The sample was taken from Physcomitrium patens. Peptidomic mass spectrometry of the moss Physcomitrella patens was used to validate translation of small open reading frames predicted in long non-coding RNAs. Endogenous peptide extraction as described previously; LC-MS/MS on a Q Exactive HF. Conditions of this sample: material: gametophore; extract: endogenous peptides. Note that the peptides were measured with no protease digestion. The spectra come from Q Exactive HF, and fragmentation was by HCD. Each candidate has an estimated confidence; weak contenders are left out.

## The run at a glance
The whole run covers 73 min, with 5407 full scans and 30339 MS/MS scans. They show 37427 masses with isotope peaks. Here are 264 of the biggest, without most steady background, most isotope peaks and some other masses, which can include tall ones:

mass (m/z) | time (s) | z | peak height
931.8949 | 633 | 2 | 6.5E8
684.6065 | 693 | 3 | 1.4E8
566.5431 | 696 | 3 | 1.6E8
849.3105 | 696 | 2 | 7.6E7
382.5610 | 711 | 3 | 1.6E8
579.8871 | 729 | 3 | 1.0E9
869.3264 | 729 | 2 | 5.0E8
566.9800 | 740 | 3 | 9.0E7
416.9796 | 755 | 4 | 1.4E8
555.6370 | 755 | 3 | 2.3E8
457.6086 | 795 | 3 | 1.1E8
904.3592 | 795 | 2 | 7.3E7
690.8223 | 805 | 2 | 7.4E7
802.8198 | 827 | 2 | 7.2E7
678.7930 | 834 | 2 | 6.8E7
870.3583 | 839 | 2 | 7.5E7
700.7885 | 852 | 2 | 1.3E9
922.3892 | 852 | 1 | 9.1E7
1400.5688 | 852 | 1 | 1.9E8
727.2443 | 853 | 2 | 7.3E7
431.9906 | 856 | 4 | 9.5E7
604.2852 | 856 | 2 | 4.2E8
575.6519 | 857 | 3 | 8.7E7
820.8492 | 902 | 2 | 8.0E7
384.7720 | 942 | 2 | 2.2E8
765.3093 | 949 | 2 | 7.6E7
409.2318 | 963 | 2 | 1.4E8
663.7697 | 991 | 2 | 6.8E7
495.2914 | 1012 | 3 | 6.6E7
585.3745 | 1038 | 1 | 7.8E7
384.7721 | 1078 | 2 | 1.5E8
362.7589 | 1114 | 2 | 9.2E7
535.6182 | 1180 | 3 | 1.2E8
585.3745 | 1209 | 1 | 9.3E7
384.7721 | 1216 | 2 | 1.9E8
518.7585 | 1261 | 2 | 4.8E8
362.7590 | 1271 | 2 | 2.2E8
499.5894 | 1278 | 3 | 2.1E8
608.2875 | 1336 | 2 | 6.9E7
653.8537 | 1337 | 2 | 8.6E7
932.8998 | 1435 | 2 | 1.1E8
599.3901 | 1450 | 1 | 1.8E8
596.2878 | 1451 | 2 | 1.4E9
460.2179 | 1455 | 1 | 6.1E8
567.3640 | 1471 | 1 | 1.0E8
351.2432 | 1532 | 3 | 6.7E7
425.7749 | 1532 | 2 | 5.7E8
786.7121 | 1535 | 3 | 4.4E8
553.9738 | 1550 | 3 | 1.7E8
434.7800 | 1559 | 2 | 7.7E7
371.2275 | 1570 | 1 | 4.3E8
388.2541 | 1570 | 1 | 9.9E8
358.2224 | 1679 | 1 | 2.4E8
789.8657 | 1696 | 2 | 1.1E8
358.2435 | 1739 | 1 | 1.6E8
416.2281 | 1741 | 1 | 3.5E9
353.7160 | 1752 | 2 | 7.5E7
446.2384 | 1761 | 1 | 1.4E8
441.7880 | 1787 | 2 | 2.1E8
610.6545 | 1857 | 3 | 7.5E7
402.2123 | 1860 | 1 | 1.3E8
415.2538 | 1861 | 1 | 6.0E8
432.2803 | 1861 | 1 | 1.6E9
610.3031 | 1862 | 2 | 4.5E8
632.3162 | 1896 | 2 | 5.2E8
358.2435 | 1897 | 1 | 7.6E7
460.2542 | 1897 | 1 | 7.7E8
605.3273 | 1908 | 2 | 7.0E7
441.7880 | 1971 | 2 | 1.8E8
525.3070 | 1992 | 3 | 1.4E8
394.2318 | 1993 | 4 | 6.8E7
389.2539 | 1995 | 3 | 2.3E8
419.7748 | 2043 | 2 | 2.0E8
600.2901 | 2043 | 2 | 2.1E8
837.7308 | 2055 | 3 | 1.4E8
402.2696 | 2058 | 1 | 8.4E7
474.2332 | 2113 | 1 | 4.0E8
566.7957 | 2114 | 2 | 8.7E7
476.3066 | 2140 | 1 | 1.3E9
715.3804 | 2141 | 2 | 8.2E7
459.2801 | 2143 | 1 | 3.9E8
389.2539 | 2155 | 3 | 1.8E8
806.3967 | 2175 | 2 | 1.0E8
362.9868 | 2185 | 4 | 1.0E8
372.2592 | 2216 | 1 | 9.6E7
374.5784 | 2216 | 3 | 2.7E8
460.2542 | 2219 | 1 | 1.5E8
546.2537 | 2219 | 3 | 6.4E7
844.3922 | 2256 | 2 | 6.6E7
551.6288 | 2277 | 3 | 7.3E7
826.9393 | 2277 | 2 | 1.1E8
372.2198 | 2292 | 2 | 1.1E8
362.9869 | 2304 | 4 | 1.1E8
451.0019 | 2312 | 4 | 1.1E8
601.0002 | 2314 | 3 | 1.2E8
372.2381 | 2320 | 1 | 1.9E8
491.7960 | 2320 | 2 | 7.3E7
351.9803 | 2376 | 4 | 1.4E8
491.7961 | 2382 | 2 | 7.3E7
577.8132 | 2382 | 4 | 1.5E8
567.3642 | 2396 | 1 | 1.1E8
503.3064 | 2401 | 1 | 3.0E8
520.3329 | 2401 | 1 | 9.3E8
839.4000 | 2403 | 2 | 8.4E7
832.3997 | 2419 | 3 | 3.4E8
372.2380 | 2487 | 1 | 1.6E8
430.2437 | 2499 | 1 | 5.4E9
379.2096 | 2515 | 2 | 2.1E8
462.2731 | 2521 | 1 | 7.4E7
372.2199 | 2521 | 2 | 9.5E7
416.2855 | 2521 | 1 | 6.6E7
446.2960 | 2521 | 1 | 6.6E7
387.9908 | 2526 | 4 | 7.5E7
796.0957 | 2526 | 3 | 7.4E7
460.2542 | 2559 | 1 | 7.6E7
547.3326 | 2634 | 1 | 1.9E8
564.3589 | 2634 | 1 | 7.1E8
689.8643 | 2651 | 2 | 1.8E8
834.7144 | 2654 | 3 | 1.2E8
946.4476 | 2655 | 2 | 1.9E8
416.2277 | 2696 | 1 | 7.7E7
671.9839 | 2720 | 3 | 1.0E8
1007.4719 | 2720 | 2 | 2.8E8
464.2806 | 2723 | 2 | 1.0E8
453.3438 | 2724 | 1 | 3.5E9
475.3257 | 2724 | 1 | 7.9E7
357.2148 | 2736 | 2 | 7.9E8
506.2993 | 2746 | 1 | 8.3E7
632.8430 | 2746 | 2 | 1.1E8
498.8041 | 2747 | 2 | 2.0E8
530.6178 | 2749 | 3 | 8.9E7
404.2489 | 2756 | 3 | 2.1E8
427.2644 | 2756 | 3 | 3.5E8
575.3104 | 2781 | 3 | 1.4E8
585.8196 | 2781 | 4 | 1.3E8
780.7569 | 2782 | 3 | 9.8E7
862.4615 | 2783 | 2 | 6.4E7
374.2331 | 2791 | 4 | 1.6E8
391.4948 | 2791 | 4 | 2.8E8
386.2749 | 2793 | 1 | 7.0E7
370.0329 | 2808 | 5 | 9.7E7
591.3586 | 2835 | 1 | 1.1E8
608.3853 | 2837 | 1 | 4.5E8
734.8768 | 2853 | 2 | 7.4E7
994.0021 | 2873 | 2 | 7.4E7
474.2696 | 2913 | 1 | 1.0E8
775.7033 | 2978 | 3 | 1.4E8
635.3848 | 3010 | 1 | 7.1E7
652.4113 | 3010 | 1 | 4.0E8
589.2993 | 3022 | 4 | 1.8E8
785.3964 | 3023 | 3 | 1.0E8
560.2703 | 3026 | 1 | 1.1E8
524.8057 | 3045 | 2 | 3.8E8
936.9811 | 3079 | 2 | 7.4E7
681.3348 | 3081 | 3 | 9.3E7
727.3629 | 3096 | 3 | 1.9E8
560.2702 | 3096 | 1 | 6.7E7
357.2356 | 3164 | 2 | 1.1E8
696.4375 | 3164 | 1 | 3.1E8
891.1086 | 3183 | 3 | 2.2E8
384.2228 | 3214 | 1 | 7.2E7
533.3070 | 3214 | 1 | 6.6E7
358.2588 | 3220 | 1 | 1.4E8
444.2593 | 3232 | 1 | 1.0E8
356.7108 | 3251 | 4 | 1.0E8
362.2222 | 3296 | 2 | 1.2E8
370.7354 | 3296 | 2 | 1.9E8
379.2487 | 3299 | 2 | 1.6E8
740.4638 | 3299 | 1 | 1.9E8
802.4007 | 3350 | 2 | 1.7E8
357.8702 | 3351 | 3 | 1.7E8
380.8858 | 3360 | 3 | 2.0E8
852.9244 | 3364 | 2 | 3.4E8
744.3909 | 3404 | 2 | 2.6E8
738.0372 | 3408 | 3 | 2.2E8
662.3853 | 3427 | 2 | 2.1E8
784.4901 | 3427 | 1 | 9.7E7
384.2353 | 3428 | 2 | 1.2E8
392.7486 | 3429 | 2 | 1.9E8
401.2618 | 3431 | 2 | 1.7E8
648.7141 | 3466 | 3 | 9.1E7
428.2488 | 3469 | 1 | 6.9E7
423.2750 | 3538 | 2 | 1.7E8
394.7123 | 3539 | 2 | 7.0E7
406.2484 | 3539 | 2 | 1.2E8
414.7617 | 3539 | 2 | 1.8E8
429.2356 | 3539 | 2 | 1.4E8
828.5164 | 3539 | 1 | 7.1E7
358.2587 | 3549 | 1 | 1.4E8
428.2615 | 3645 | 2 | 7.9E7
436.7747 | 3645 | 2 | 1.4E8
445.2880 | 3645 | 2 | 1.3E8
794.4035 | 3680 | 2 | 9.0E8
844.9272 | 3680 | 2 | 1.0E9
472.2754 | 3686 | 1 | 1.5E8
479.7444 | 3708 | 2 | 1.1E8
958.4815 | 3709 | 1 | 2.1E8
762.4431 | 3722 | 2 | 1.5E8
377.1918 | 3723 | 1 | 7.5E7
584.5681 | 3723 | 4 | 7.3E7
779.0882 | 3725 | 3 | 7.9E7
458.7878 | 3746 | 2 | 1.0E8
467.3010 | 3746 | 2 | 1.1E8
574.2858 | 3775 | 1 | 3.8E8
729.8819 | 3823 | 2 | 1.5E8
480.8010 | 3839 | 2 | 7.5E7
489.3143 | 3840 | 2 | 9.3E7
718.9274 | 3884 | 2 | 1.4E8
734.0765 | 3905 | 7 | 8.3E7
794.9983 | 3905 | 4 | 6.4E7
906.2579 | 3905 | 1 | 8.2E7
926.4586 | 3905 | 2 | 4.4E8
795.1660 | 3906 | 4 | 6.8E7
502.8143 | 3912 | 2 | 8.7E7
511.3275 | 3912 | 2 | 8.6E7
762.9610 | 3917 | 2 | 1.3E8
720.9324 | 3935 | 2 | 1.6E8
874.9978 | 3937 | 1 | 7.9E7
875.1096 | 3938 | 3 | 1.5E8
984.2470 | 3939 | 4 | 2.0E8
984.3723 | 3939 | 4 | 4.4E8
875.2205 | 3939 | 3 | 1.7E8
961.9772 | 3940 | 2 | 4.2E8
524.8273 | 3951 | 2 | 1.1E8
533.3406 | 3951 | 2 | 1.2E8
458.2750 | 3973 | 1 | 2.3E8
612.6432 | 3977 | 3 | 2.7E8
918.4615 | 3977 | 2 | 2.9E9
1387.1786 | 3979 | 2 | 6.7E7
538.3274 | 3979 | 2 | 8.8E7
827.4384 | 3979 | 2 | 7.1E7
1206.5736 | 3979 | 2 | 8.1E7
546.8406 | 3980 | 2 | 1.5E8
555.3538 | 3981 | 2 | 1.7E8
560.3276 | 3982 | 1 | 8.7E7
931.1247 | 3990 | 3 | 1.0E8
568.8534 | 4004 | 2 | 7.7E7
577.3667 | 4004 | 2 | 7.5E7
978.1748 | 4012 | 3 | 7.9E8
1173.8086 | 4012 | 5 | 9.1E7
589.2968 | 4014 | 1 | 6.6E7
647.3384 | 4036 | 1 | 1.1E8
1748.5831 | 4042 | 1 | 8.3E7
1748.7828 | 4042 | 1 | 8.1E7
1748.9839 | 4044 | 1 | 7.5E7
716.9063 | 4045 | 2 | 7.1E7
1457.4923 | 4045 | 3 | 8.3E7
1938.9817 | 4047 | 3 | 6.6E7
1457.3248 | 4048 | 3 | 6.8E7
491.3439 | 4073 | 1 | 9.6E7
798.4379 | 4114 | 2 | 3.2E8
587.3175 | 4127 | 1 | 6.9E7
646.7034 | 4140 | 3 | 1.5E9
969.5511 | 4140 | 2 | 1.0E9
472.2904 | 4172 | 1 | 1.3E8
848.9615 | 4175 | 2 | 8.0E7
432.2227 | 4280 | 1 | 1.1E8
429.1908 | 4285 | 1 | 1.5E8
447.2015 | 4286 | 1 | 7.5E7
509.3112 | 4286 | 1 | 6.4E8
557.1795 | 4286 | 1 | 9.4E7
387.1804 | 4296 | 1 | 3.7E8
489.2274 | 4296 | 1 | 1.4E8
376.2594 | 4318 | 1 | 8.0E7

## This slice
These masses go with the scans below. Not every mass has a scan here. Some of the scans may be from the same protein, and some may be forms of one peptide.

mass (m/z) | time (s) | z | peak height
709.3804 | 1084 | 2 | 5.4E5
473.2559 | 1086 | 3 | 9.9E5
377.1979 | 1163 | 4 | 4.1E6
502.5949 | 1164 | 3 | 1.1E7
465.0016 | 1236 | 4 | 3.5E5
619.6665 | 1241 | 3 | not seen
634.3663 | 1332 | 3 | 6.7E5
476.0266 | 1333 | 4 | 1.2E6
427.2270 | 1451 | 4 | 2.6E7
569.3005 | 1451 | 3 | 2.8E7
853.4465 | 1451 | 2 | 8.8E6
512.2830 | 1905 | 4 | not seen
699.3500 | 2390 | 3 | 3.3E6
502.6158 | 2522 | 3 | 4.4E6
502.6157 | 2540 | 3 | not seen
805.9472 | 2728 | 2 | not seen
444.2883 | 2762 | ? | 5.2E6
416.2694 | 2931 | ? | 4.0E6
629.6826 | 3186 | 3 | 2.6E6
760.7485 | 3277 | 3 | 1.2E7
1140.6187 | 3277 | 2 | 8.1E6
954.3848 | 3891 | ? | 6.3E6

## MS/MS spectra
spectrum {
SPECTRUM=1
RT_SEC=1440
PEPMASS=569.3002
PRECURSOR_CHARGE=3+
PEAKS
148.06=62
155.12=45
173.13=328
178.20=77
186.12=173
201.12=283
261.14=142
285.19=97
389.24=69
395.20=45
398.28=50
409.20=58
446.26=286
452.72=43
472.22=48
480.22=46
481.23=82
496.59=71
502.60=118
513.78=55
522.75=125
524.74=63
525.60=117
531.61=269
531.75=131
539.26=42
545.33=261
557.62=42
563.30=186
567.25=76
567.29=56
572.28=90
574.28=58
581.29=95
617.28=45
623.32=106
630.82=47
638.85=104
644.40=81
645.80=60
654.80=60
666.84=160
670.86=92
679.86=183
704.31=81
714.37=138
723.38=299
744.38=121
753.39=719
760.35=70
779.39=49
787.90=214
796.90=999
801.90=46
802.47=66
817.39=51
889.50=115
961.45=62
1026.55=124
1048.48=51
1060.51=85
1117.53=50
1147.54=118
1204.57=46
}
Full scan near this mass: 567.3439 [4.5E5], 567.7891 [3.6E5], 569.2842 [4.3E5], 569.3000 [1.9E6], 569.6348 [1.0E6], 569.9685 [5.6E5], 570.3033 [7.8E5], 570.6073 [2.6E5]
Candidates:
* LSGGDHIHSGTVVGKLE (almost certain, 99%)
Protein: Ribulose bisphosphate carboxylase large chain (rbcL, P34915)
Ions assigned: y1 (148.06); a2 (173.13); int(GK) (186.12); b2 (201.12); y2 (261.14); int(VGK) (285.19); y3 (389.24); int(IHSG) (395.20); int(VGKL) (398.28); b8 2+ (409.20); y4 (446.26); b9 2+ (452.72); b10-H2O 2+ (472.22); b10 2+ (481.23); y15 3+ (502.60); y10 2+ (513.78); b11-H2O 2+ (522.75); y16 3+ (531.61); b11 2+ (531.75); a6 (539.26); y5 (545.33); p-H2O 3+ (563.30); b6 (567.25); b12-H2O 2+ (572.28); b12 2+ (581.29); b13 2+ (630.82); y12 2+ (638.85); y6 (644.40); b15-H2O 2+ (714.37); b15 2+ (723.38); y15-H2O 2+ (744.38); y15 2+ (753.39); y16-H2O 2+ (787.90); y16 2+ (796.90); y8 (802.47); b8 (817.39); y9 (889.50); b10 (961.45); y10 (1026.55)

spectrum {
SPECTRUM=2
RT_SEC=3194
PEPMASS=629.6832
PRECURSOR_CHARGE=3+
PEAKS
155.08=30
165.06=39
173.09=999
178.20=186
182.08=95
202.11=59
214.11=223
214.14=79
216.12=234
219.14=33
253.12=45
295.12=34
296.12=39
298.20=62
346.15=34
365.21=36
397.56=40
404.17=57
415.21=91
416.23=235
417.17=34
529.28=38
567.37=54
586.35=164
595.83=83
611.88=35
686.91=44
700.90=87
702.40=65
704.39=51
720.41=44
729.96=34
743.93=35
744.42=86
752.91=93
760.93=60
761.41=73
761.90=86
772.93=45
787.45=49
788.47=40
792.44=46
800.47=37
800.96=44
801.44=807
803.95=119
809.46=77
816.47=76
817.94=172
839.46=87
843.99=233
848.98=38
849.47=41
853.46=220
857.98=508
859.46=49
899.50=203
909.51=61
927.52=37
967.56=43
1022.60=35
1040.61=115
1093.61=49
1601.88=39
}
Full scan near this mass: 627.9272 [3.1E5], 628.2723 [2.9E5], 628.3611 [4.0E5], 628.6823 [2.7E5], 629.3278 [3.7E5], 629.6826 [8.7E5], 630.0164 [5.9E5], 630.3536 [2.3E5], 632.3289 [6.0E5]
Candidates:
* DARSVKLEPPPPLSGGLPG (almost certain, 99%)
Protein: Uncharacterized protein (LOC112282949, A9S1E8)
Ions assigned: y2-H2O (155.08); y2 (173.09); b5 (529.28); b11 2+ (595.83); b13 2+ (700.90); b14 2+ (744.42); b15 2+ (772.93); b16-H2O 2+ (792.44); b16 2+ (801.44); b17-H2O 2+ (848.98); b17-NH3 2+ (849.47); b17 2+ (857.98); b8 (899.50); b10 (1093.61); b16 (1601.88)

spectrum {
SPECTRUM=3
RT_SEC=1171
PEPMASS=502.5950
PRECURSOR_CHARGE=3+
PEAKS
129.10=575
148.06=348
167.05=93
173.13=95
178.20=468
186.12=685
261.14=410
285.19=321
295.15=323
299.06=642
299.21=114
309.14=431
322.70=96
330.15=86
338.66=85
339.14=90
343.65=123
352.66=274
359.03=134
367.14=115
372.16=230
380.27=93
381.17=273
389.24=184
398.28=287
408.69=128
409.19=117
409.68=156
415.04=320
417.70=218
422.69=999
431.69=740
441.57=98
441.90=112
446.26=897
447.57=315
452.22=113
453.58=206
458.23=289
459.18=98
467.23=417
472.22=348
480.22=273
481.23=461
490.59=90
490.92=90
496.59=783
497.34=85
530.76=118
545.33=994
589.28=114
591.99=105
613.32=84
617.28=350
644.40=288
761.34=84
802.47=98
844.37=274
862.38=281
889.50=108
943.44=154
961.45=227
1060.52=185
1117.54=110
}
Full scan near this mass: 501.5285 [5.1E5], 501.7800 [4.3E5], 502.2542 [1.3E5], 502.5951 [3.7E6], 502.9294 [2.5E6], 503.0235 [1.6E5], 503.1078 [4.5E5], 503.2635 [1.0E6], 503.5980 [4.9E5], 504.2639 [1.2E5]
Compared with scan 1, this peptide measures about 200.12 Da lighter. Recurring here: scan 1's y1, y2, y3, y4, y5, y6, y8 and y9. Shifted by that mass, divided by the ion's charge: scan 1's b6 to 367.14 (b4 here), b8 to 617.28 (b6 here), b8 2+ to 309.14 (b6 2+ here), b9 2+ to 352.66 (b7 2+ here), b10 to 761.34 (b8 here).
Candidates:
* GGDHIHSGTVVGKLE (almost certain, 99%)
Protein: Ribulose bisphosphate carboxylase large chain (rbcL, P34915)
Ions assigned: y1 (148.06); int(GK) (186.12); y2 (261.14); int(VGK) (285.19); int(GKL) (299.21); b6 2+ (309.14); y6 2+ (322.70); a4 (339.14); b7-H2O 2+ (343.65); b7 2+ (352.66); b4 (367.14); b8-H2O 2+ (372.16); b8 2+ (381.17); y3 (389.24); int(VGKL) (398.28); b9-H2O 2+ (422.69); b9 2+ (431.69); y4 (446.26); a5 (452.22); b10-H2O 2+ (472.22); b5 (480.22); b10 2+ (481.23); p-H2O 3+ (496.59); b11 2+ (530.76); y5 (545.33); a6 (589.28); b6 (617.28); y6 (644.40); b8 (761.34); y8 (802.47); b9-H2O (844.37); b9 (862.38); y9 (889.50); b10-H2O (943.44); b10 (961.45); b11 (1060.52); b12 (1117.54)

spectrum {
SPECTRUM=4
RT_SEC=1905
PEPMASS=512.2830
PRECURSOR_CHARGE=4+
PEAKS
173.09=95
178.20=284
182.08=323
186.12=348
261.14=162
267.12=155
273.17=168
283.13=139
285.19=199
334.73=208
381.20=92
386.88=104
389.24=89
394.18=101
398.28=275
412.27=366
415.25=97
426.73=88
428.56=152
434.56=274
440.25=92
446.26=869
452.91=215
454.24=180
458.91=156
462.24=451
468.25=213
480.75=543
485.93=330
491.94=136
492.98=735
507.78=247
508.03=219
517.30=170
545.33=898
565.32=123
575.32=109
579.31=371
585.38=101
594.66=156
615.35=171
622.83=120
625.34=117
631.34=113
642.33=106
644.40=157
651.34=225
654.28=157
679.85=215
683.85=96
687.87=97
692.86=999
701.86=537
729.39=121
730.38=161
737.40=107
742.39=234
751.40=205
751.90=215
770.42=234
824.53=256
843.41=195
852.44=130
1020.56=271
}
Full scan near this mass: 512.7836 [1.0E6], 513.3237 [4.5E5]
Compared with scan 1, the neutral mass is about 340.22 Da heavier. The peaks in common include that scan's y2, y3, y4, y5 and y6. Moved by the same mass, divided by the ion's charge: scan 1's b8 2+ to 579.31 (b11 2+ here), b9 2+ to 622.83 (b12 2+ here), b10 2+ to 651.34 (b13 2+ here), b11 2+ to 701.86 (b14 2+ here), b12 2+ to 751.40 (b15 2+ here).
Candidates:
* ALRLSGGDHIHSGTVVGKLE (almost certain, 99%)
Protein: Ribulose bisphosphate carboxylase large chain (rbcL, P34915)
Ions assigned: int(GK) (186.12); y2 (261.14); y5 2+ (273.17); int(VGK) (285.19); y3 (389.24); int(VGKL) (398.28); b13 3+ (434.56); y4 (446.26); b9 2+ (454.24); b14 3+ (468.25); p-H2O 4+ (507.78); p-NH3 4+ (508.03); y5 (545.33); b11 2+ (579.31); b12 2+ (622.83); b13-H2O 2+ (642.33); y6 (644.40); b13 2+ (651.34); b14-H2O 2+ (692.86); b14 2+ (701.86); b15-H2O 2+ (742.39); b15 2+ (751.40); b15 2+ isotope (751.90); b8 (770.42); b10 (1020.56)

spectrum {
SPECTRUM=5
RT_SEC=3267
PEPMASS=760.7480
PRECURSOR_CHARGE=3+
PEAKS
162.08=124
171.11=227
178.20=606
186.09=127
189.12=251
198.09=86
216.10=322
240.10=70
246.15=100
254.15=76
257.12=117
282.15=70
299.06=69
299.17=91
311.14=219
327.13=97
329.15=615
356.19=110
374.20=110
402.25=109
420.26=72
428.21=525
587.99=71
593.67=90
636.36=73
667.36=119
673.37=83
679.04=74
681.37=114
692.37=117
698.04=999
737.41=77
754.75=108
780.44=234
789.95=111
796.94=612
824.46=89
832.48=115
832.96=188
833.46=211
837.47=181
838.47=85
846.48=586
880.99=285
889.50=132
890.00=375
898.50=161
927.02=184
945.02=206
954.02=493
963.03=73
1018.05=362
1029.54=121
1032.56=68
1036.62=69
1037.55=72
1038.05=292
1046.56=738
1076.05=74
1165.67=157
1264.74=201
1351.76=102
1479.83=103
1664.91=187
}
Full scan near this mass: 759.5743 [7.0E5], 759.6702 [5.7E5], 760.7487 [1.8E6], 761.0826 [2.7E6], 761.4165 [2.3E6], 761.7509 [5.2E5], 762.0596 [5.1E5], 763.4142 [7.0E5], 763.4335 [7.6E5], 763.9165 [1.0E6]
Candidates:
* [+42.0106]-ASQVPRVKLGSQGLEVSQQGLG (almost certain, 99%)
Protein: NADP-dependent oxidoreductase domain-containing protein (LOC112274402, A9TGX3)
Ions assigned: y2-H2O (171.11); int(QG) (186.09); y2 (189.12); int(SQ-H2O) (198.09); int(SQ) (216.10); y3 (246.15); int(QQ) (257.12); int(QGL) (299.17); b3-H2O (311.14); b3 (329.15); y4-H2O (356.19); y4 (374.20); b4 (428.21); b13-NH3 2+ (667.36); b6 (681.37); p-H2O 3+ (754.75); b7 (780.44); b15 2+ (796.94); b16-H2O 2+ (837.47); b16 2+ (846.48); b17-H2O 2+ (880.99); b17 2+ (890.00); y18 2+ (927.02); b18-H2O 2+ (945.02); b18 2+ (954.02); b19 2+ (1018.05); b20-H2O 2+ (1037.55); b20-NH3 2+ (1038.05); b20 2+ (1046.56); b11 (1165.67)

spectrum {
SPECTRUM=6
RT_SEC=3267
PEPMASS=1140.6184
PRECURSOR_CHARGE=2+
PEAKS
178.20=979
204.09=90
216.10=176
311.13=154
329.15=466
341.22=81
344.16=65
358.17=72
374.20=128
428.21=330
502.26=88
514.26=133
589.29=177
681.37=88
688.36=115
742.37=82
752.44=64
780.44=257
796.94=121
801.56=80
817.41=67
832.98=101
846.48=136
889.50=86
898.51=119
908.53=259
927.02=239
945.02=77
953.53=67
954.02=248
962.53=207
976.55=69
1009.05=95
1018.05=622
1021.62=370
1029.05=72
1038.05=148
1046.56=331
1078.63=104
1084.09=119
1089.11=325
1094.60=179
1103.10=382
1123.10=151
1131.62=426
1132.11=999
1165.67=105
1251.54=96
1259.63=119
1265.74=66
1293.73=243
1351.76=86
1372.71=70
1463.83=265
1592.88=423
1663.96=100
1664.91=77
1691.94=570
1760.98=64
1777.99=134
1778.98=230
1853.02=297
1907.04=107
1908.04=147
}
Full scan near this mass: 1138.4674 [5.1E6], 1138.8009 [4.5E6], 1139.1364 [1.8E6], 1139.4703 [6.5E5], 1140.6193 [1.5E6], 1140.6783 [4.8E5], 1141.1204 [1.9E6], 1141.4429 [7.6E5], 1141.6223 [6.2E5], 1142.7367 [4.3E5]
Same neutral mass as scan 5, in a different charge state and at about the same time. The peaks in common include scan 5's b11, b15 2+, b16 2+, b18 2+, b19 2+, b20 2+, y4 and y18 2+.
Candidates:
* [+42.0106]-ASQVPRVKLGSQGLEVSQQGLG (almost certain, 99%)
Protein: NADP-dependent oxidoreductase domain-containing protein (LOC112274402, A9TGX3)
Ions assigned: int(SQ) (216.10); b3-H2O (311.13); b3 (329.15); int(SQQ) (344.16); y4 (374.20); b4 (428.21); y5 (502.26); y6 (589.29); b6 (681.37); y7 (688.36); a7 (752.44); b7 (780.44); b15 2+ (796.94); y8 (817.41); b16 2+ (846.48); b8 (908.53); y18 2+ (927.02); b18-H2O 2+ (945.02); b18 2+ (954.02); y19 2+ (976.55); b19-H2O 2+ (1009.05); b19 2+ (1018.05); b9 (1021.62); b20-NH3 2+ (1038.05); b20 2+ (1046.56); b10 (1078.63); y21 2+ (1084.09); b21-NH3 2+ (1094.60); b21 2+ (1103.10); p-H2O 2+ (1131.62); p-NH3 2+ (1132.11); b11 (1165.67); y13 (1259.63); a12 (1265.74); b12 (1293.73); y14 (1372.71); b14 (1463.83); b15 (1592.88); b16 (1691.94); b17-H2O (1760.98); b17 (1778.98); y18 (1853.02); b18 (1907.04); b18 isotope (1908.04)

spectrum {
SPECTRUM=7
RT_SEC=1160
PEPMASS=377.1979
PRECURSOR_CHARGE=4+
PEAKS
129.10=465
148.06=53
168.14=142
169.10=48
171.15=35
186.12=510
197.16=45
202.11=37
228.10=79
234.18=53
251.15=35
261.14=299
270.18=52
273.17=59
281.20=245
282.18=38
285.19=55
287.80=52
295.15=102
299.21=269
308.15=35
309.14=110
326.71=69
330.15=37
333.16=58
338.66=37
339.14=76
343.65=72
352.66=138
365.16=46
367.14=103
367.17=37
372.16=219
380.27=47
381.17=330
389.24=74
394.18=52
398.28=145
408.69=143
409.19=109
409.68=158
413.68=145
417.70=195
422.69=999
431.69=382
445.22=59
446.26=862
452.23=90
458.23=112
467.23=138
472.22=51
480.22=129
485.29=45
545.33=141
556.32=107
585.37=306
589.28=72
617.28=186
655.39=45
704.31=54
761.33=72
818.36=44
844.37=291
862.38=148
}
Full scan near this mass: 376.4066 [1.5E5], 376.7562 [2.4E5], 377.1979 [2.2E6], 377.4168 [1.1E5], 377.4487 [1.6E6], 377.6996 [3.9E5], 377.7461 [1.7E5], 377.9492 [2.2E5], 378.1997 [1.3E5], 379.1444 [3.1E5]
Same neutral mass as scan 3, at another charge and at about the same time. Recurring here: scan 3's b8 2+, b9, b9 2+, y1, y2, y3, y4 and y5.
Candidates:
* GGDHIHSGTVVGKLE (almost certain, 99%)
Protein: Ribulose bisphosphate carboxylase large chain (rbcL, P34915)
Ions assigned: y1 (148.06); int(GK) (186.12); int(HI) (251.15); y2 (261.14); y5 2+ (273.17); int(VGK) (285.19); int(GKL) (299.21); b6 2+ (309.14); a4 (339.14); b7-H2O 2+ (343.65); b7 2+ (352.66); b4 (367.14); b8-H2O 2+ (372.16); b8 2+ (381.17); y3 (389.24); int(VGKL) (398.28); b9-H2O 2+ (422.69); b9 2+ (431.69); y4 (446.26); a5 (452.23); b10-H2O 2+ (472.22); b5 (480.22); y5 (545.33); a6 (589.28); b6 (617.28); b7 (704.31); b8 (761.33); b9-H2O (844.37); b9 (862.38)

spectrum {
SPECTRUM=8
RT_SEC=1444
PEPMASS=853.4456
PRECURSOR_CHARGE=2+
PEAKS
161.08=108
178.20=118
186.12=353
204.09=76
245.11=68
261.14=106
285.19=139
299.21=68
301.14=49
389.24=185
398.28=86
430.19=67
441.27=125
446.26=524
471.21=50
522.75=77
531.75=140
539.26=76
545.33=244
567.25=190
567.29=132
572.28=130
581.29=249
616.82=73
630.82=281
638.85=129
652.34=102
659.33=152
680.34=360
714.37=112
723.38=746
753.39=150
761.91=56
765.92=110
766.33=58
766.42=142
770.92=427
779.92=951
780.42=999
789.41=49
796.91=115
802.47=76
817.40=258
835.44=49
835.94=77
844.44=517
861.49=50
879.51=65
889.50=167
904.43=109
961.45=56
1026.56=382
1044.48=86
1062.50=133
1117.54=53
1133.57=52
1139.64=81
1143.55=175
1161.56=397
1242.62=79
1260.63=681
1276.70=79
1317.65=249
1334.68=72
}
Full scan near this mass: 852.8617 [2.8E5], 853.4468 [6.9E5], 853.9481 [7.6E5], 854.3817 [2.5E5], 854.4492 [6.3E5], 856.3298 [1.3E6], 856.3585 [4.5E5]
Same neutral mass as scan 1, in a different charge state and at about the same time. Recurring here: that scan's y4, y5, y8, y9, y10, y12 2+, y15 2+ and y16 2+.
Candidates:
* LSGGDHIHSGTVVGKLE (almost certain, 99%)
Protein: Ribulose bisphosphate carboxylase large chain (rbcL, P34915)
Ions assigned: int(GK) (186.12); y2 (261.14); int(VGK) (285.19); int(GKL) (299.21); y3 (389.24); int(VGKL) (398.28); b5 (430.19); y4 (446.26); b11-H2O 2+ (522.75); b11 2+ (531.75); a6 (539.26); y5 (545.33); b6 (567.25); b12-H2O 2+ (572.28); b12 2+ (581.29); b13 2+ (630.82); y12 2+ (638.85); a7 (652.34); b14 2+ (659.33); b7 (680.34); b15-H2O 2+ (714.37); b15 2+ (723.38); y15 2+ (753.39); b16-H2O 2+ (770.92); b16 2+ (779.92); b16 2+ isotope (780.42); y16 2+ (796.91); y8 (802.47); b8 (817.40); p-H2O 2+ (844.44); y9 (889.50); b9 (904.43); b10 (961.45); y10 (1026.56); b11-H2O (1044.48); b11 (1062.50); a12 (1133.57); y11 (1139.64); b12-H2O (1143.55); b12 (1161.56); b13-H2O (1242.62); b13 (1260.63); y12 (1276.70); b14 (1317.65)

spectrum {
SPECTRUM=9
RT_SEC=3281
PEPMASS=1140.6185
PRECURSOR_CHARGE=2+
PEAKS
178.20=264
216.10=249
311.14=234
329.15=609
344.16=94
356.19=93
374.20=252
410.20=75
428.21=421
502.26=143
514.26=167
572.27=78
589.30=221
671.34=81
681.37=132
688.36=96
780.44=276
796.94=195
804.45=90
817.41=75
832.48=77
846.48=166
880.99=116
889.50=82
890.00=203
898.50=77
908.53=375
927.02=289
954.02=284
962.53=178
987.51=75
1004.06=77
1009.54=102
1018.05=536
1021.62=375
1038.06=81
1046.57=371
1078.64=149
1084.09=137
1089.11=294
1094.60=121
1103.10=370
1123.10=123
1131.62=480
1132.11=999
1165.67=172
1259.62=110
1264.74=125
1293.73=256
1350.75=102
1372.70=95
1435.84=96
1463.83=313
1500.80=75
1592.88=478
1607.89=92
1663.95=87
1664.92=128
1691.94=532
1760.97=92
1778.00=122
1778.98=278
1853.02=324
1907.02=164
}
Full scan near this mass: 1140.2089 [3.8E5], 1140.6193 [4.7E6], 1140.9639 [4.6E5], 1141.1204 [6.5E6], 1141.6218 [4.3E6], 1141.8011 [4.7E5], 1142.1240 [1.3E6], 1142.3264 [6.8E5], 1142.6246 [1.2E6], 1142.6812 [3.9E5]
The same precursor as scan 6 and at about the same time. Shared peaks include that scan's y6, y7, y8, y13, y14, y18, y18 2+ and y21 2+.
Candidates:
* [+42.0106]-ASQVPRVKLGSQGLEVSQQGLG (almost certain, 99%)
Protein: NADP-dependent oxidoreductase domain-containing protein (LOC112274402, A9TGX3)
Ions assigned: int(SQ) (216.10); b3-H2O (311.14); b3 (329.15); int(SQQ) (344.16); y4-H2O (356.19); y4 (374.20); b4-H2O (410.20); b4 (428.21); y5 (502.26); y6-NH3 (572.27); y6 (589.30); y7-NH3 (671.34); b6 (681.37); y7 (688.36); b7 (780.44); b15 2+ (796.94); y8 (817.41); b16 2+ (846.48); b17-H2O 2+ (880.99); b17 2+ (890.00); b8 (908.53); y18 2+ (927.02); b18 2+ (954.02); y10 (987.51); b19-NH3 2+ (1009.54); b19 2+ (1018.05); b9 (1021.62); b20-NH3 2+ (1038.06); b20 2+ (1046.57); b10 (1078.64); y21 2+ (1084.09); b21-NH3 2+ (1094.60); b21 2+ (1103.10); p-H2O 2+ (1131.62); p-NH3 2+ (1132.11); b11 (1165.67); y13 (1259.62); b12 (1293.73); b13 (1350.75); y14 (1372.70); a14 (1435.84); b14 (1463.83); y15 (1500.80); b15 (1592.88); a16 (1663.95); b16 (1691.94); b17-H2O (1760.97); b17 (1778.98); y18 (1853.02); b18 (1907.02)

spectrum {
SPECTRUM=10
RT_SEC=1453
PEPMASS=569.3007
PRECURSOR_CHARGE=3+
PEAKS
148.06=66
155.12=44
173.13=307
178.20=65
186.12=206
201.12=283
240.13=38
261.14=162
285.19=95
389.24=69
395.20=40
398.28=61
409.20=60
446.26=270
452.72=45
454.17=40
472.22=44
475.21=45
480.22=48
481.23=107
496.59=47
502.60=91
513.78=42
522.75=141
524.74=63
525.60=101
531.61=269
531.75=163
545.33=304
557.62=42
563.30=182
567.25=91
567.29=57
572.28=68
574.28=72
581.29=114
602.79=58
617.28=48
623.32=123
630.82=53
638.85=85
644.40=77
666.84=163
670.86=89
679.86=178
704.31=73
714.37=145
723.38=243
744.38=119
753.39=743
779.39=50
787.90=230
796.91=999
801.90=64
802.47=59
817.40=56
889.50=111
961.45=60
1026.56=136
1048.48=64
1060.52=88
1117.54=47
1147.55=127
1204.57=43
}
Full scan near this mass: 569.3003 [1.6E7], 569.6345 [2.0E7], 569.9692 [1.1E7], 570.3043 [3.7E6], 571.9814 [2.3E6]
The same precursor as scan 1 and at about the same time. Shared peaks include scan 1's y9, y10, y10 2+, y12 2+, y15 2+, y15 3+, y16 2+ and y16 3+.
Candidates:
* LSGGDHIHSGTVVGKLE (almost certain, 99%)
Protein: Ribulose bisphosphate carboxylase large chain (rbcL, P34915)
Ions assigned: y1 (148.06); a2 (173.13); int(GK) (186.12); b2 (201.12); b3-H2O (240.13); y2 (261.14); int(VGK) (285.19); y3 (389.24); int(IHSG) (395.20); int(VGKL) (398.28); b8 2+ (409.20); y4 (446.26); b9 2+ (452.72); b10-H2O 2+ (472.22); b10 2+ (481.23); y15 3+ (502.60); y10 2+ (513.78); b11-H2O 2+ (522.75); y16 3+ (531.61); b11 2+ (531.75); y5 (545.33); p-H2O 3+ (563.30); b6 (567.25); b12-H2O 2+ (572.28); b12 2+ (581.29); b13 2+ (630.82); y12 2+ (638.85); y6 (644.40); b15-H2O 2+ (714.37); b15 2+ (723.38); y15-H2O 2+ (744.38); y15 2+ (753.39); y16-H2O 2+ (787.90); y16 2+ (796.91); y8 (802.47); b8 (817.40); y9 (889.50); b10 (961.45); y10 (1026.56)

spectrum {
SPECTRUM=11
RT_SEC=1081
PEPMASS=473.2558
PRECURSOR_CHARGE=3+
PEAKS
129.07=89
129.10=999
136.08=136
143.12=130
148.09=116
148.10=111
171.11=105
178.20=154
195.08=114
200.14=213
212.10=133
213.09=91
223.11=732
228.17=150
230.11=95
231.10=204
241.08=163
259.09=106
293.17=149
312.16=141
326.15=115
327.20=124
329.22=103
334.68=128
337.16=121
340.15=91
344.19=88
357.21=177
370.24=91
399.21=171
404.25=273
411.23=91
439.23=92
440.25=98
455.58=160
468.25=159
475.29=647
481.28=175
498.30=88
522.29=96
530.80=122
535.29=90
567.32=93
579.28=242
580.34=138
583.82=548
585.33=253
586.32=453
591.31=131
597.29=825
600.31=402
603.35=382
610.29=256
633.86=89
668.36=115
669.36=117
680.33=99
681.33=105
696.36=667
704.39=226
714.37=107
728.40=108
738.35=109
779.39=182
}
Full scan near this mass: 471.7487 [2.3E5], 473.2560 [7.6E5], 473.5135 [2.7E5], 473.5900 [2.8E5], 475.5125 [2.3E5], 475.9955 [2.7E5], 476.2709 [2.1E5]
Candidates:
* EEVKEVTQAKGLS (almost certain, 99%)
Protein: NAD(P)H-quinone oxidoreductase subunit M, chloroplastic (ndhM, A9THA7)
Ions assigned: int(GL-CO) (143.12); int(GL) (171.11); int(AK) (200.14); int(TQ-H2O) (212.10); int(VK) (228.17); int(TQ) (230.11); a2 (231.10); b2-H2O (241.08); b2 (259.09); y6-H2O 2+ (293.17); b3-H2O (340.15); y7-NH3 2+ (344.19); int(EVK) (357.21); int(AKGL) (370.24); b7-H2O 2+ (399.21); y4 (404.25); b4-H2O (468.25); y5 (475.29); y10-NH3 2+ (522.29); y10 2+ (530.80); y11 2+ (580.34); y6-H2O (585.33); y6-NH3 (586.32); b11-H2O 2+ (591.31); b5-H2O (597.29); y6 (603.35); b6-H2O (696.36); y7 (704.39); b6 (714.37)

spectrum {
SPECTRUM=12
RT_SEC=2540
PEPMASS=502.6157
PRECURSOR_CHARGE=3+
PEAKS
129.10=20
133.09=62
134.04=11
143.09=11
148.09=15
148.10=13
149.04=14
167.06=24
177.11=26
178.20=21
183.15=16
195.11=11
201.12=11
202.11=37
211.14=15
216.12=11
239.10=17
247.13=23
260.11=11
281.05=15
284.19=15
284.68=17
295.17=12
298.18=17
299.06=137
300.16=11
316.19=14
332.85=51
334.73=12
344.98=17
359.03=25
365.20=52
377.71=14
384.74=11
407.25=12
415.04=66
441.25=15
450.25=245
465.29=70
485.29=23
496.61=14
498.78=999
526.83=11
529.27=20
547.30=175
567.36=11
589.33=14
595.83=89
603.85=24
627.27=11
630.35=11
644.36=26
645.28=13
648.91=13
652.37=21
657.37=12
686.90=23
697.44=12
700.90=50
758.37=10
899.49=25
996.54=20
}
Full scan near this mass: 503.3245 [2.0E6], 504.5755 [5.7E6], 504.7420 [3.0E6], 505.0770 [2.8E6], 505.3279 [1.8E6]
Relative to scan 2, this peptide measures about 381.20 Da lighter. Recurring here: that scan's b5, b8, b11 2+ and b13 2+.
Candidates:
* DARSVKLEPPPPLS (almost certain, 99%)
Protein: Uncharacterized protein (LOC112282949, A9S1E8)
Ions assigned: int(PL-CO) (183.15); int(PP) (195.11); y2-H2O (201.12); int(PL) (211.14); y3-H2O (298.18); y3 (316.19); b8-H2O 2+ (441.25); b8 2+ (450.25); p-H2O 3+ (496.61); b9 2+ (498.78); b5 (529.27); b10 2+ (547.30); y6-H2O (589.33); b11 2+ (595.83); b12 2+ (644.36); b6 (657.37); y13-H2O 2+ (686.90); b13 2+ (700.90); b8 (899.49); b9 (996.54)

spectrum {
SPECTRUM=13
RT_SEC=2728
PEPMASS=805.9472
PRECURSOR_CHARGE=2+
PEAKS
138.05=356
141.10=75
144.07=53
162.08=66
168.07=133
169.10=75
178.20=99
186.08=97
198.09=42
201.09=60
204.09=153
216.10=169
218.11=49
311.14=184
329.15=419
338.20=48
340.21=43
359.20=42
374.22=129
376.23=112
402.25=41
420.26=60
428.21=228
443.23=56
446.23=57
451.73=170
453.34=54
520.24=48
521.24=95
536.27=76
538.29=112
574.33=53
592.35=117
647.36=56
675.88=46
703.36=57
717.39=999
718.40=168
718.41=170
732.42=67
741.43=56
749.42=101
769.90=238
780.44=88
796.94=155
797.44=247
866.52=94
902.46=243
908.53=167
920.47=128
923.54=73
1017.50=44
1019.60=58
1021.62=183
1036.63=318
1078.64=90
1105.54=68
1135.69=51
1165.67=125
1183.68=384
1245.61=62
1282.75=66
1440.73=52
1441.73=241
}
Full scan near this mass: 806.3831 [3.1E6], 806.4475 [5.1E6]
Against scan 5, the neutral mass is about 669.34 Da lighter. Recurring here: that scan's b3, b4, b7 and b11. Moved by the same mass, divided by the ion's charge: scan 5's y18 2+ to 592.35 (y11 2+ here).
Candidates:
* [+42.0106]-ASQVPRVKLGSQGLE (almost certain, 99%)
Protein: NADP-dependent oxidoreductase domain-containing protein (LOC112274402, A9TGX3)
Ions assigned: b2 (201.09); b3-H2O (311.14); b3 (329.15); b4 (428.21); y4 (446.23); b11-H2O 2+ (574.33); y11 2+ (592.35); b12 2+ (647.36); b13 2+ (675.88); y7 (703.36); b14 2+ (732.42); y14 2+ (749.42); b7 (780.44); p-H2O 2+ (796.94); p-NH3 2+ (797.44); b8 (908.53); b9 (1021.62); b10 (1078.64); b11 (1165.67); y11 (1183.68); y12 (1282.75)

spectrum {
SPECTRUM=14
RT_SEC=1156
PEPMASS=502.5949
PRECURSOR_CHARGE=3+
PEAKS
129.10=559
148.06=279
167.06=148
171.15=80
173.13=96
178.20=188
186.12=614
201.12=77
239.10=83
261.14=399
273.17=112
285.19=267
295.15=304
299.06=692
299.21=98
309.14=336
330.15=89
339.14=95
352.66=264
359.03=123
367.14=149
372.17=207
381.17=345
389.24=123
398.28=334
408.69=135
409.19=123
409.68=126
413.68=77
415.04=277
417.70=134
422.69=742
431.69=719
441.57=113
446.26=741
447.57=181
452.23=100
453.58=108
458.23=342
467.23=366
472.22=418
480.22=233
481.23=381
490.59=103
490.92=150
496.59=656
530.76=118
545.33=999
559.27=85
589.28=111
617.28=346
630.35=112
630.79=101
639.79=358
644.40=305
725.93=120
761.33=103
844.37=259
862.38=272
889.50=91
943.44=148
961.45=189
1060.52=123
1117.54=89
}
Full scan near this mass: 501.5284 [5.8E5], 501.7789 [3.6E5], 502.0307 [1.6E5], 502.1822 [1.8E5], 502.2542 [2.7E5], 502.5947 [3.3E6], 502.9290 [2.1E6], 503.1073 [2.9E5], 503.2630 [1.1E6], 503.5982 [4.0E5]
The same precursor as scan 3 and at about the same time. The peaks in common include that scan's b12, y1, y2, y3, y4, y5, y6 and y9.
Candidates:
* GGDHIHSGTVVGKLE (almost certain, 99%)
Protein: Ribulose bisphosphate carboxylase large chain (rbcL, P34915)
Ions assigned: y1 (148.06); int(TV-CO) (173.13); int(GK) (186.12); int(TV) (201.12); y2 (261.14); y5 2+ (273.17); int(VGK) (285.19); int(GKL) (299.21); b6 2+ (309.14); a4 (339.14); b7 2+ (352.66); b4 (367.14); b8-H2O 2+ (372.17); b8 2+ (381.17); y3 (389.24); int(VGKL) (398.28); b9-H2O 2+ (422.69); b9 2+ (431.69); y4 (446.26); a5 (452.23); b10-H2O 2+ (472.22); b5 (480.22); b10 2+ (481.23); p-H2O 3+ (496.59); b11 2+ (530.76); y5 (545.33); b12 2+ (559.27); a6 (589.28); b6 (617.28); y12-NH3 2+ (630.35); y6 (644.40); b8 (761.33); b9-H2O (844.37); b9 (862.38); y9 (889.50); b10-H2O (943.44); b10 (961.45); b11 (1060.52); b12 (1117.54)

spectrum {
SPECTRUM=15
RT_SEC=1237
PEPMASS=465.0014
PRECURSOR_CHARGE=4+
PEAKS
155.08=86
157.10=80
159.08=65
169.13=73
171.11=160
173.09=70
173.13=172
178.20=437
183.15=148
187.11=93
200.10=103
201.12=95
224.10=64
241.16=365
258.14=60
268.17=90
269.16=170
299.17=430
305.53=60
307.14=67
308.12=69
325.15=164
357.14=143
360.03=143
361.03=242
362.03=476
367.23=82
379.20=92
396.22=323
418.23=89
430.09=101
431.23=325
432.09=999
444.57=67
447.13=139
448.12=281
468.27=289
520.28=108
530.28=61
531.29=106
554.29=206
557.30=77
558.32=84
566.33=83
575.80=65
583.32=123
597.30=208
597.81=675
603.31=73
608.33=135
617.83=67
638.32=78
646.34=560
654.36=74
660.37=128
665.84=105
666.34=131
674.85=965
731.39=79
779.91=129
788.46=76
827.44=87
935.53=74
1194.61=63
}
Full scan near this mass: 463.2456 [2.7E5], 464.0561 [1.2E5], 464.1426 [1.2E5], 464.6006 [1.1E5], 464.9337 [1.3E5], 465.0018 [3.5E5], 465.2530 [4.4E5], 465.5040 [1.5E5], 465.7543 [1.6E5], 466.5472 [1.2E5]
Candidates:
* VAQPLGPSGDFKNKKGVD (almost certain, 99%)
Protein: Photosystem II 10 kDa polypeptide, chloroplastic (LOC112293479, A0A7I4B428)
Ions assigned: int(GP) (155.08); int(GV) (157.10); b2 (171.11); int(AQ) (200.10); int(PLG) (268.17); b3 (299.17); int(PSGD) (357.14); b4-NH3 (379.20); b4 (396.22); y4 (418.23); y12 3+ (431.23); y8 2+ (468.27); y15 3+ (520.28); y10 2+ (554.29); b6 (566.33); y11 2+ (597.81); y12 2+ (646.34); y6 (660.37); y13-H2O 2+ (665.84); y13-H2O 2+ isotope (666.34); y13 2+ (674.85); y14 2+ (731.39); y15 2+ (779.91); y7 (788.46); y8 (935.53); y11 (1194.61)

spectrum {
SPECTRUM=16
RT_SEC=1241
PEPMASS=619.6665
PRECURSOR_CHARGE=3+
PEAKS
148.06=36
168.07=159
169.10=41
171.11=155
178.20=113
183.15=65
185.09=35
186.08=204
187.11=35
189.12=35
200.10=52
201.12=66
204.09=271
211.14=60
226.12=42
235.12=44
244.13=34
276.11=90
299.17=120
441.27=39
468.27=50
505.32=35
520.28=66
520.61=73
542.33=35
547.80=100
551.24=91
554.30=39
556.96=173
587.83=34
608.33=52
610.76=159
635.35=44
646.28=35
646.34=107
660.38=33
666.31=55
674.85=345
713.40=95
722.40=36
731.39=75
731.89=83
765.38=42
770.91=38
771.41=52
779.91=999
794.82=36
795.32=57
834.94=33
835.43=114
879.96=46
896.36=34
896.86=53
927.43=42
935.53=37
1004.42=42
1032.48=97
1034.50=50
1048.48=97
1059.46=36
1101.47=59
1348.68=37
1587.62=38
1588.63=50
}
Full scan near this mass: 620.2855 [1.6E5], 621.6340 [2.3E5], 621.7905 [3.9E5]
The same neutral mass as scan 15, in a different charge state and at about the same time. Shared peaks include that scan's y8, y8 2+, y10 2+, y12 2+, y13 2+, y14 2+, y15 2+ and y15 3+.
Candidates:
* VAQPLGPSGDFKNKKGVD (highly likely, 90%)
Protein: Photosystem II 10 kDa polypeptide, chloroplastic (LOC112293479, A0A7I4B428)
Ions assigned: b2 (171.11); b3 (299.17); y8 2+ (468.27); y15 3+ (520.28); y15 3+ isotope (520.61); y10 2+ (554.30); y12 2+ (646.34); y13 2+ (674.85); y14 2+ (731.39); y14 2+ isotope (731.89); y15-H2O 2+ (770.91); y15-NH3 2+ (771.41); y15 2+ (779.91); y16-H2O 2+ (834.94); y16-NH3 2+ (835.43); y8 (935.53); y13 (1348.68)

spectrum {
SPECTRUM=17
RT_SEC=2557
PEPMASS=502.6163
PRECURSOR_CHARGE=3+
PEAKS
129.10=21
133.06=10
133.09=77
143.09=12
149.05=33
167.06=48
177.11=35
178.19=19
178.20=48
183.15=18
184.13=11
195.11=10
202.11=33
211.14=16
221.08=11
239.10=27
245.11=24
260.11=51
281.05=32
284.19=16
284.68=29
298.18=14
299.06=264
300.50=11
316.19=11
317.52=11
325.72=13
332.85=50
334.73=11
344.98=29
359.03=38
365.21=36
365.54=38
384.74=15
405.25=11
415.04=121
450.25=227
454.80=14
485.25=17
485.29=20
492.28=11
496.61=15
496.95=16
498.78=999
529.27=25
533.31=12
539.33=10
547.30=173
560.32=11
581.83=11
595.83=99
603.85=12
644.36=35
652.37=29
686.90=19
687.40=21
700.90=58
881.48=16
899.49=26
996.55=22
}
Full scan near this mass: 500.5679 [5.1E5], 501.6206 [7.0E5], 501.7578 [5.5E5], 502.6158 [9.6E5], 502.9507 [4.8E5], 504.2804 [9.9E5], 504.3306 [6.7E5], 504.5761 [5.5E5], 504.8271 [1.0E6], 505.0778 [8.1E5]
The same precursor as scan 12 and at about the same time. Shared peaks include that scan's b8 2+, b9, b9 2+, b10 2+, b11 2+, b12 2+, b13 2+ and y3.
Candidates:
* DARSVKLEPPPPLS (almost certain, 99%)
Protein: Uncharacterized protein (LOC112282949, A9S1E8)
Ions assigned: int(PL-CO) (183.15); int(PP) (195.11); int(PL) (211.14); y3-H2O (298.18); y3 (316.19); int(PPPL) (405.25); b8 2+ (450.25); y5-H2O (492.28); p-H2O 3+ (496.61); p-NH3 3+ (496.95); b9 2+ (498.78); b5 (529.27); b10 2+ (547.30); b11 2+ (595.83); b12 2+ (644.36); y13-H2O 2+ (686.90); y13-H2O 2+ isotope (687.40); b13 2+ (700.90); b8-H2O (881.48); b8 (899.49); b9 (996.55)

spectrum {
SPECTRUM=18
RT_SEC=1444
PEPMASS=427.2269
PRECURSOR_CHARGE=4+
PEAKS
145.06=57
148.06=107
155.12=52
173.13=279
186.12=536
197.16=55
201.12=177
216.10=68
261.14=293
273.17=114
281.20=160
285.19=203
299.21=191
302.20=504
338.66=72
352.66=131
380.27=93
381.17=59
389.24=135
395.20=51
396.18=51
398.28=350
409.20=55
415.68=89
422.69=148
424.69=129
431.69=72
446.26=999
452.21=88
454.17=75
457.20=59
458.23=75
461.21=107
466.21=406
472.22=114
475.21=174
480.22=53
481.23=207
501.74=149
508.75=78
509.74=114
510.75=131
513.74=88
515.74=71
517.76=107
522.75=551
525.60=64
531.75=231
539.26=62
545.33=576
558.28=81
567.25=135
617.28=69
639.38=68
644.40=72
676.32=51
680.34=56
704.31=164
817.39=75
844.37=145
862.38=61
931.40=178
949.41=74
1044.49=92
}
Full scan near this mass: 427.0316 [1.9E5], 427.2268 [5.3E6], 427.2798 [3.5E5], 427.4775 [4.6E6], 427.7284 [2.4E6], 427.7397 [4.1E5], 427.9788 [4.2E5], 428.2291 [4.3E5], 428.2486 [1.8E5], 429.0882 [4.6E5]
The same neutral mass as scan 1, in a different charge state and at about the same time. Recurring here: scan 1's b10 2+, b11 2+, y1, y2, y3, y4, y5 and y6.
Candidates:
* LSGGDHIHSGTVVGKLE (almost certain, 99%)
Protein: Ribulose bisphosphate carboxylase large chain (rbcL, P34915)
Ions assigned: int(SG) (145.06); y1 (148.06); a2 (173.13); int(GK) (186.12); b2 (201.12); y2 (261.14); y5 2+ (273.17); int(VGK) (285.19); int(GKL) (299.21); y3 (389.24); int(IHSG) (395.20); int(VGKL) (398.28); b8 2+ (409.20); y4 (446.26); b10-H2O 2+ (472.22); b10 2+ (481.23); b11-H2O 2+ (522.75); b11 2+ (531.75); a6 (539.26); y5 (545.33); b6 (567.25); y6 (644.40); b7 (680.34); b8 (817.39); b11-H2O (1044.49)

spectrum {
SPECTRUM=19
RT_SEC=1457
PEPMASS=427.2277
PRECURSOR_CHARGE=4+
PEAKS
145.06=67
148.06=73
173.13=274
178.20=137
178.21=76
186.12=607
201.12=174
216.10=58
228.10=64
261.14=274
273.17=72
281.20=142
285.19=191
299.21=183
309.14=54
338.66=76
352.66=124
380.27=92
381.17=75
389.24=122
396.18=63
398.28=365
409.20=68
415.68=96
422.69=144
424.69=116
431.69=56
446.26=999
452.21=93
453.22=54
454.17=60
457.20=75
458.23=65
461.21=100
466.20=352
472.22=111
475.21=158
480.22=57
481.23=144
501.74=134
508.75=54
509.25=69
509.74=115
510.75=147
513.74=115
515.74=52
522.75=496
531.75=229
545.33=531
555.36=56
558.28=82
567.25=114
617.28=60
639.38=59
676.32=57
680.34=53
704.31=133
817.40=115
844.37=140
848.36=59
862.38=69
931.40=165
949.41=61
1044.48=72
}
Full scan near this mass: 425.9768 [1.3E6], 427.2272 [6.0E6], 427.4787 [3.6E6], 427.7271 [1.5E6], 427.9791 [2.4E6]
The same neutral mass as scan 10, at another charge and at about the same time. Shared peaks include that scan's b8 2+, b10 2+, b11 2+, y1, y2, y3, y4 and y5.
Candidates:
* LSGGDHIHSGTVVGKLE (almost certain, 99%)
Protein: Ribulose bisphosphate carboxylase large chain (rbcL, P34915)
Ions assigned: int(SG) (145.06); y1 (148.06); a2 (173.13); int(GK) (186.12); b2 (201.12); y2 (261.14); y5 2+ (273.17); int(VGK) (285.19); int(GKL) (299.21); y3 (389.24); int(VGKL) (398.28); b8 2+ (409.20); y4 (446.26); b10-H2O 2+ (472.22); b10 2+ (481.23); b11-H2O 2+ (522.75); b11 2+ (531.75); y5 (545.33); b6 (567.25); b7 (680.34); b8 (817.40); b11-H2O (1044.48)

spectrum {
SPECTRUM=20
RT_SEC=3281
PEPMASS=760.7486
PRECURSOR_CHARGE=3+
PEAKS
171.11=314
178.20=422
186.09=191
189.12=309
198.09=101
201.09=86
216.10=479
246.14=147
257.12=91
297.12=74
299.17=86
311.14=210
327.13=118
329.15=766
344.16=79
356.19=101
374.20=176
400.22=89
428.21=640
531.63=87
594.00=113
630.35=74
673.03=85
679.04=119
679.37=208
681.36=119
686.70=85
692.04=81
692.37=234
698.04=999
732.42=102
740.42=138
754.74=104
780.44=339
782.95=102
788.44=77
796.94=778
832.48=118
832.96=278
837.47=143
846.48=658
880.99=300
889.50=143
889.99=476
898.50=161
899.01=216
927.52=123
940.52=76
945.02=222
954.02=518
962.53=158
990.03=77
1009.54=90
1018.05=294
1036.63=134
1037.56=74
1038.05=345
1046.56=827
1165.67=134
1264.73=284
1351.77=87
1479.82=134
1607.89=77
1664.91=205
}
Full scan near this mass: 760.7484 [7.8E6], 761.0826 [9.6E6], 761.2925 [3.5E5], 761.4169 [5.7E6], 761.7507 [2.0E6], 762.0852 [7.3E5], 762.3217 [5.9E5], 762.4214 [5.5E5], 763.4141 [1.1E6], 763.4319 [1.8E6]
The same neutral mass as scan 9, at another charge and at about the same time. Shared peaks include scan 9's b11, b15 2+, b16 2+, b17 2+, b18 2+, b19 2+, b20 2+ and y4.
Candidates:
* [+42.0106]-ASQVPRVKLGSQGLEVSQQGLG (almost certain, 99%)
Protein: NADP-dependent oxidoreductase domain-containing protein (LOC112274402, A9TGX3)
Ions assigned: y2-H2O (171.11); int(QG) (186.09); y2 (189.12); int(SQ-H2O) (198.09); b2 (201.09); int(SQ) (216.10); y3 (246.14); int(QQ) (257.12); int(QGL) (299.17); b3-H2O (311.14); b3 (329.15); int(SQQ) (344.16); y4-H2O (356.19); y4 (374.20); a4 (400.22); b4 (428.21); b6 (681.36); b14 2+ (732.42); p-H2O 3+ (754.74); b7 (780.44); b15 2+ (796.94); b16-H2O 2+ (837.47); b16 2+ (846.48); b17-H2O 2+ (880.99); b17 2+ (889.99); b18-H2O 2+ (945.02); b18 2+ (954.02); b19-NH3 2+ (1009.54); b19 2+ (1018.05); b20-H2O 2+ (1037.56); b20-NH3 2+ (1038.05); b20 2+ (1046.56); b11 (1165.67)

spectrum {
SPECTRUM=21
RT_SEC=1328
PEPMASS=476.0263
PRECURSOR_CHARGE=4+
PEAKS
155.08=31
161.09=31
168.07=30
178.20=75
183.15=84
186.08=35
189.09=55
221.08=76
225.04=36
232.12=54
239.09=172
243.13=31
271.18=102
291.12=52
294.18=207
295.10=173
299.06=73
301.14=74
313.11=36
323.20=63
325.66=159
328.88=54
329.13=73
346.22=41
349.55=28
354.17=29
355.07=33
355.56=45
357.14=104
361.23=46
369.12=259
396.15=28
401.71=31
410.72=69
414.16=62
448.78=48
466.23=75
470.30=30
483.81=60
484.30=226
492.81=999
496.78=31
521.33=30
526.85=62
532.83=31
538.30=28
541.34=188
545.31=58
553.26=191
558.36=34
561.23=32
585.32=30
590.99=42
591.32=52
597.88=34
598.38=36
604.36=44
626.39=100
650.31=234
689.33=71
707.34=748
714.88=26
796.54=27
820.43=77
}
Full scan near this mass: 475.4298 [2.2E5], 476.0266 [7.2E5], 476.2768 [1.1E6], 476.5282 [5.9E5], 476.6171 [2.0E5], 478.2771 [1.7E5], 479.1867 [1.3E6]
Candidates:
* STKKLKVAQPLGPSGDFK (almost certain, 98%)
Protein: Photosystem II 10 kDa polypeptide, chloroplastic (LOC112293479, A0A7I4B428)
Ions assigned: int(GP) (155.08); a2 (161.09); b2 (189.09); y2 (294.18); y6 2+ (325.66); b9 3+ (328.88); y7 2+ (354.17); int(PSGD) (357.14); b10 3+ (361.23); y4 (466.23); b9-H2O 2+ (483.81); b9-NH3 2+ (484.30); b9 2+ (492.81); b10-NH3 2+ (532.83); b10 2+ (541.34); y5 (553.26); b5 (558.36); b11 2+ (597.88); b11 2+ isotope (598.38); b12 2+ (626.39); y6 (650.31); y7-H2O (689.33); y7 (707.34)

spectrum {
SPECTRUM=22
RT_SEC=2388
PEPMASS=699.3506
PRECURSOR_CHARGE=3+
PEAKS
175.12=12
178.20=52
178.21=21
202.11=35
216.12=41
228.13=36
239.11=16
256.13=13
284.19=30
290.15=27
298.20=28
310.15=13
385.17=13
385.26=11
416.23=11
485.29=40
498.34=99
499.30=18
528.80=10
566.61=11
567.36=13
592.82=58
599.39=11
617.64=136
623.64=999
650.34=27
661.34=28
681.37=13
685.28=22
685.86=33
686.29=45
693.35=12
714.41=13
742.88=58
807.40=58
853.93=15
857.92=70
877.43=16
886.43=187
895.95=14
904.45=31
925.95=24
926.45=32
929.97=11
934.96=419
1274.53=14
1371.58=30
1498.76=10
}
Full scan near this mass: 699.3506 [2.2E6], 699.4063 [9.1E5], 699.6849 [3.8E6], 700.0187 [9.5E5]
Candidates:
* GGLPGTENADQARDTDLPLR (almost certain, 99%)
Protein: Uncharacterized protein (LOC112282949, A9S1E8)
Ions assigned: y1 (175.12); b3 (228.13); int(PGT) (256.13); int(PGTE) (385.17); y3 (385.26); y4 (498.34); y9 2+ (528.80); y10 2+ (592.82); y17 3+ (623.64); y11 2+ (650.34); y18 3+ (661.34); y12 2+ (685.86); p-H2O 3+ (693.35); y6 (714.41); y13 2+ (742.88); y14 2+ (807.40); y15 2+ (857.92); y16-H2O 2+ (877.43); y16 2+ (886.43); y17-H2O 2+ (925.95); y17-NH3 2+ (926.45); y17 2+ (934.96)

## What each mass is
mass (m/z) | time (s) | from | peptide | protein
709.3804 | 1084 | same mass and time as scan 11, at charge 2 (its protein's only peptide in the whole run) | EEVKEVTQAKGLS | ndhM (rests on one peptide)
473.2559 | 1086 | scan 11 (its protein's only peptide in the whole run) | EEVKEVTQAKGLS | ndhM (rests on one peptide)
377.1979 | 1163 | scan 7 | GGDHIHSGTVVGKLE | rbcL
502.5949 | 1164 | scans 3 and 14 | GGDHIHSGTVVGKLE | rbcL
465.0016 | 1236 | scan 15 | VAQPLGPSGDFKNKKGVD | Photosystem II 10 kDa polypeptide, chloroplastic (A0A7I4B428)
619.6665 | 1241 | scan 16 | VAQPLGPSGDFKNKKGVD | Photosystem II 10 kDa polypeptide, chloroplastic (A0A7I4B428)
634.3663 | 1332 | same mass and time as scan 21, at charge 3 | STKKLKVAQPLGPSGDFK | Photosystem II 10 kDa polypeptide, chloroplastic (A0A7I4B428)
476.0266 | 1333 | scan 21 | STKKLKVAQPLGPSGDFK | Photosystem II 10 kDa polypeptide, chloroplastic (A0A7I4B428)
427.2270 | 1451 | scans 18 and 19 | LSGGDHIHSGTVVGKLE | rbcL
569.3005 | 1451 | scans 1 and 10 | LSGGDHIHSGTVVGKLE | rbcL
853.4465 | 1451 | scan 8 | LSGGDHIHSGTVVGKLE | rbcL
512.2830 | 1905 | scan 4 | ALRLSGGDHIHSGTVVGKLE | rbcL
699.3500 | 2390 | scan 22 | GGLPGTENADQARDTDLPLR | Uncharacterized protein (A9S1E8)
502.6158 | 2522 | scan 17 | DARSVKLEPPPPLS | Uncharacterized protein (A9S1E8)
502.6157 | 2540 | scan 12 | DARSVKLEPPPPLS | Uncharacterized protein (A9S1E8)
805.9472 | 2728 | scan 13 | [+42.0106]-ASQVPRVKLGSQGLE | NADP-dependent oxidoreductase domain-containing protein (A9TGX3)
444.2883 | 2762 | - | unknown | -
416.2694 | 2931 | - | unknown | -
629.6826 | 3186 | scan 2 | DARSVKLEPPPPLSGGLPG | Uncharacterized protein (A9S1E8)
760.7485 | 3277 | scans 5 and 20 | [+42.0106]-ASQVPRVKLGSQGLEVSQQGLG | NADP-dependent oxidoreductase domain-containing protein (A9TGX3)
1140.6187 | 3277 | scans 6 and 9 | [+42.0106]-ASQVPRVKLGSQGLEVSQQGLG | NADP-dependent oxidoreductase domain-containing protein (A9TGX3)
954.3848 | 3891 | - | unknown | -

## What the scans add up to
- Scans 1, 3, 4, 7, 8, 10, 14, 18 and 19: 3 peptides of Ribulose bisphosphate carboxylase large chain (rbcL, P34915). These scans cover residues 317-336 of its 475 residues.
- Scans 2, 12, 17 and 22: 3 peptides of Uncharacterized protein (LOC112282949, A9S1E8). These scans cover residues 85-118 of its 232 residues.
- Scans 5, 6, 9, 13 and 20: 2 peptides of NADP-dependent oxidoreductase domain-containing protein (LOC112274402, A9TGX3). These scans cover residues 2-23 of its 341 residues.
- Scans 15, 16 and 21: 2 peptides of Photosystem II 10 kDa polypeptide, chloroplastic (LOC112293479, A0A7I4B428). These scans cover residues 80-103 of its 177 residues.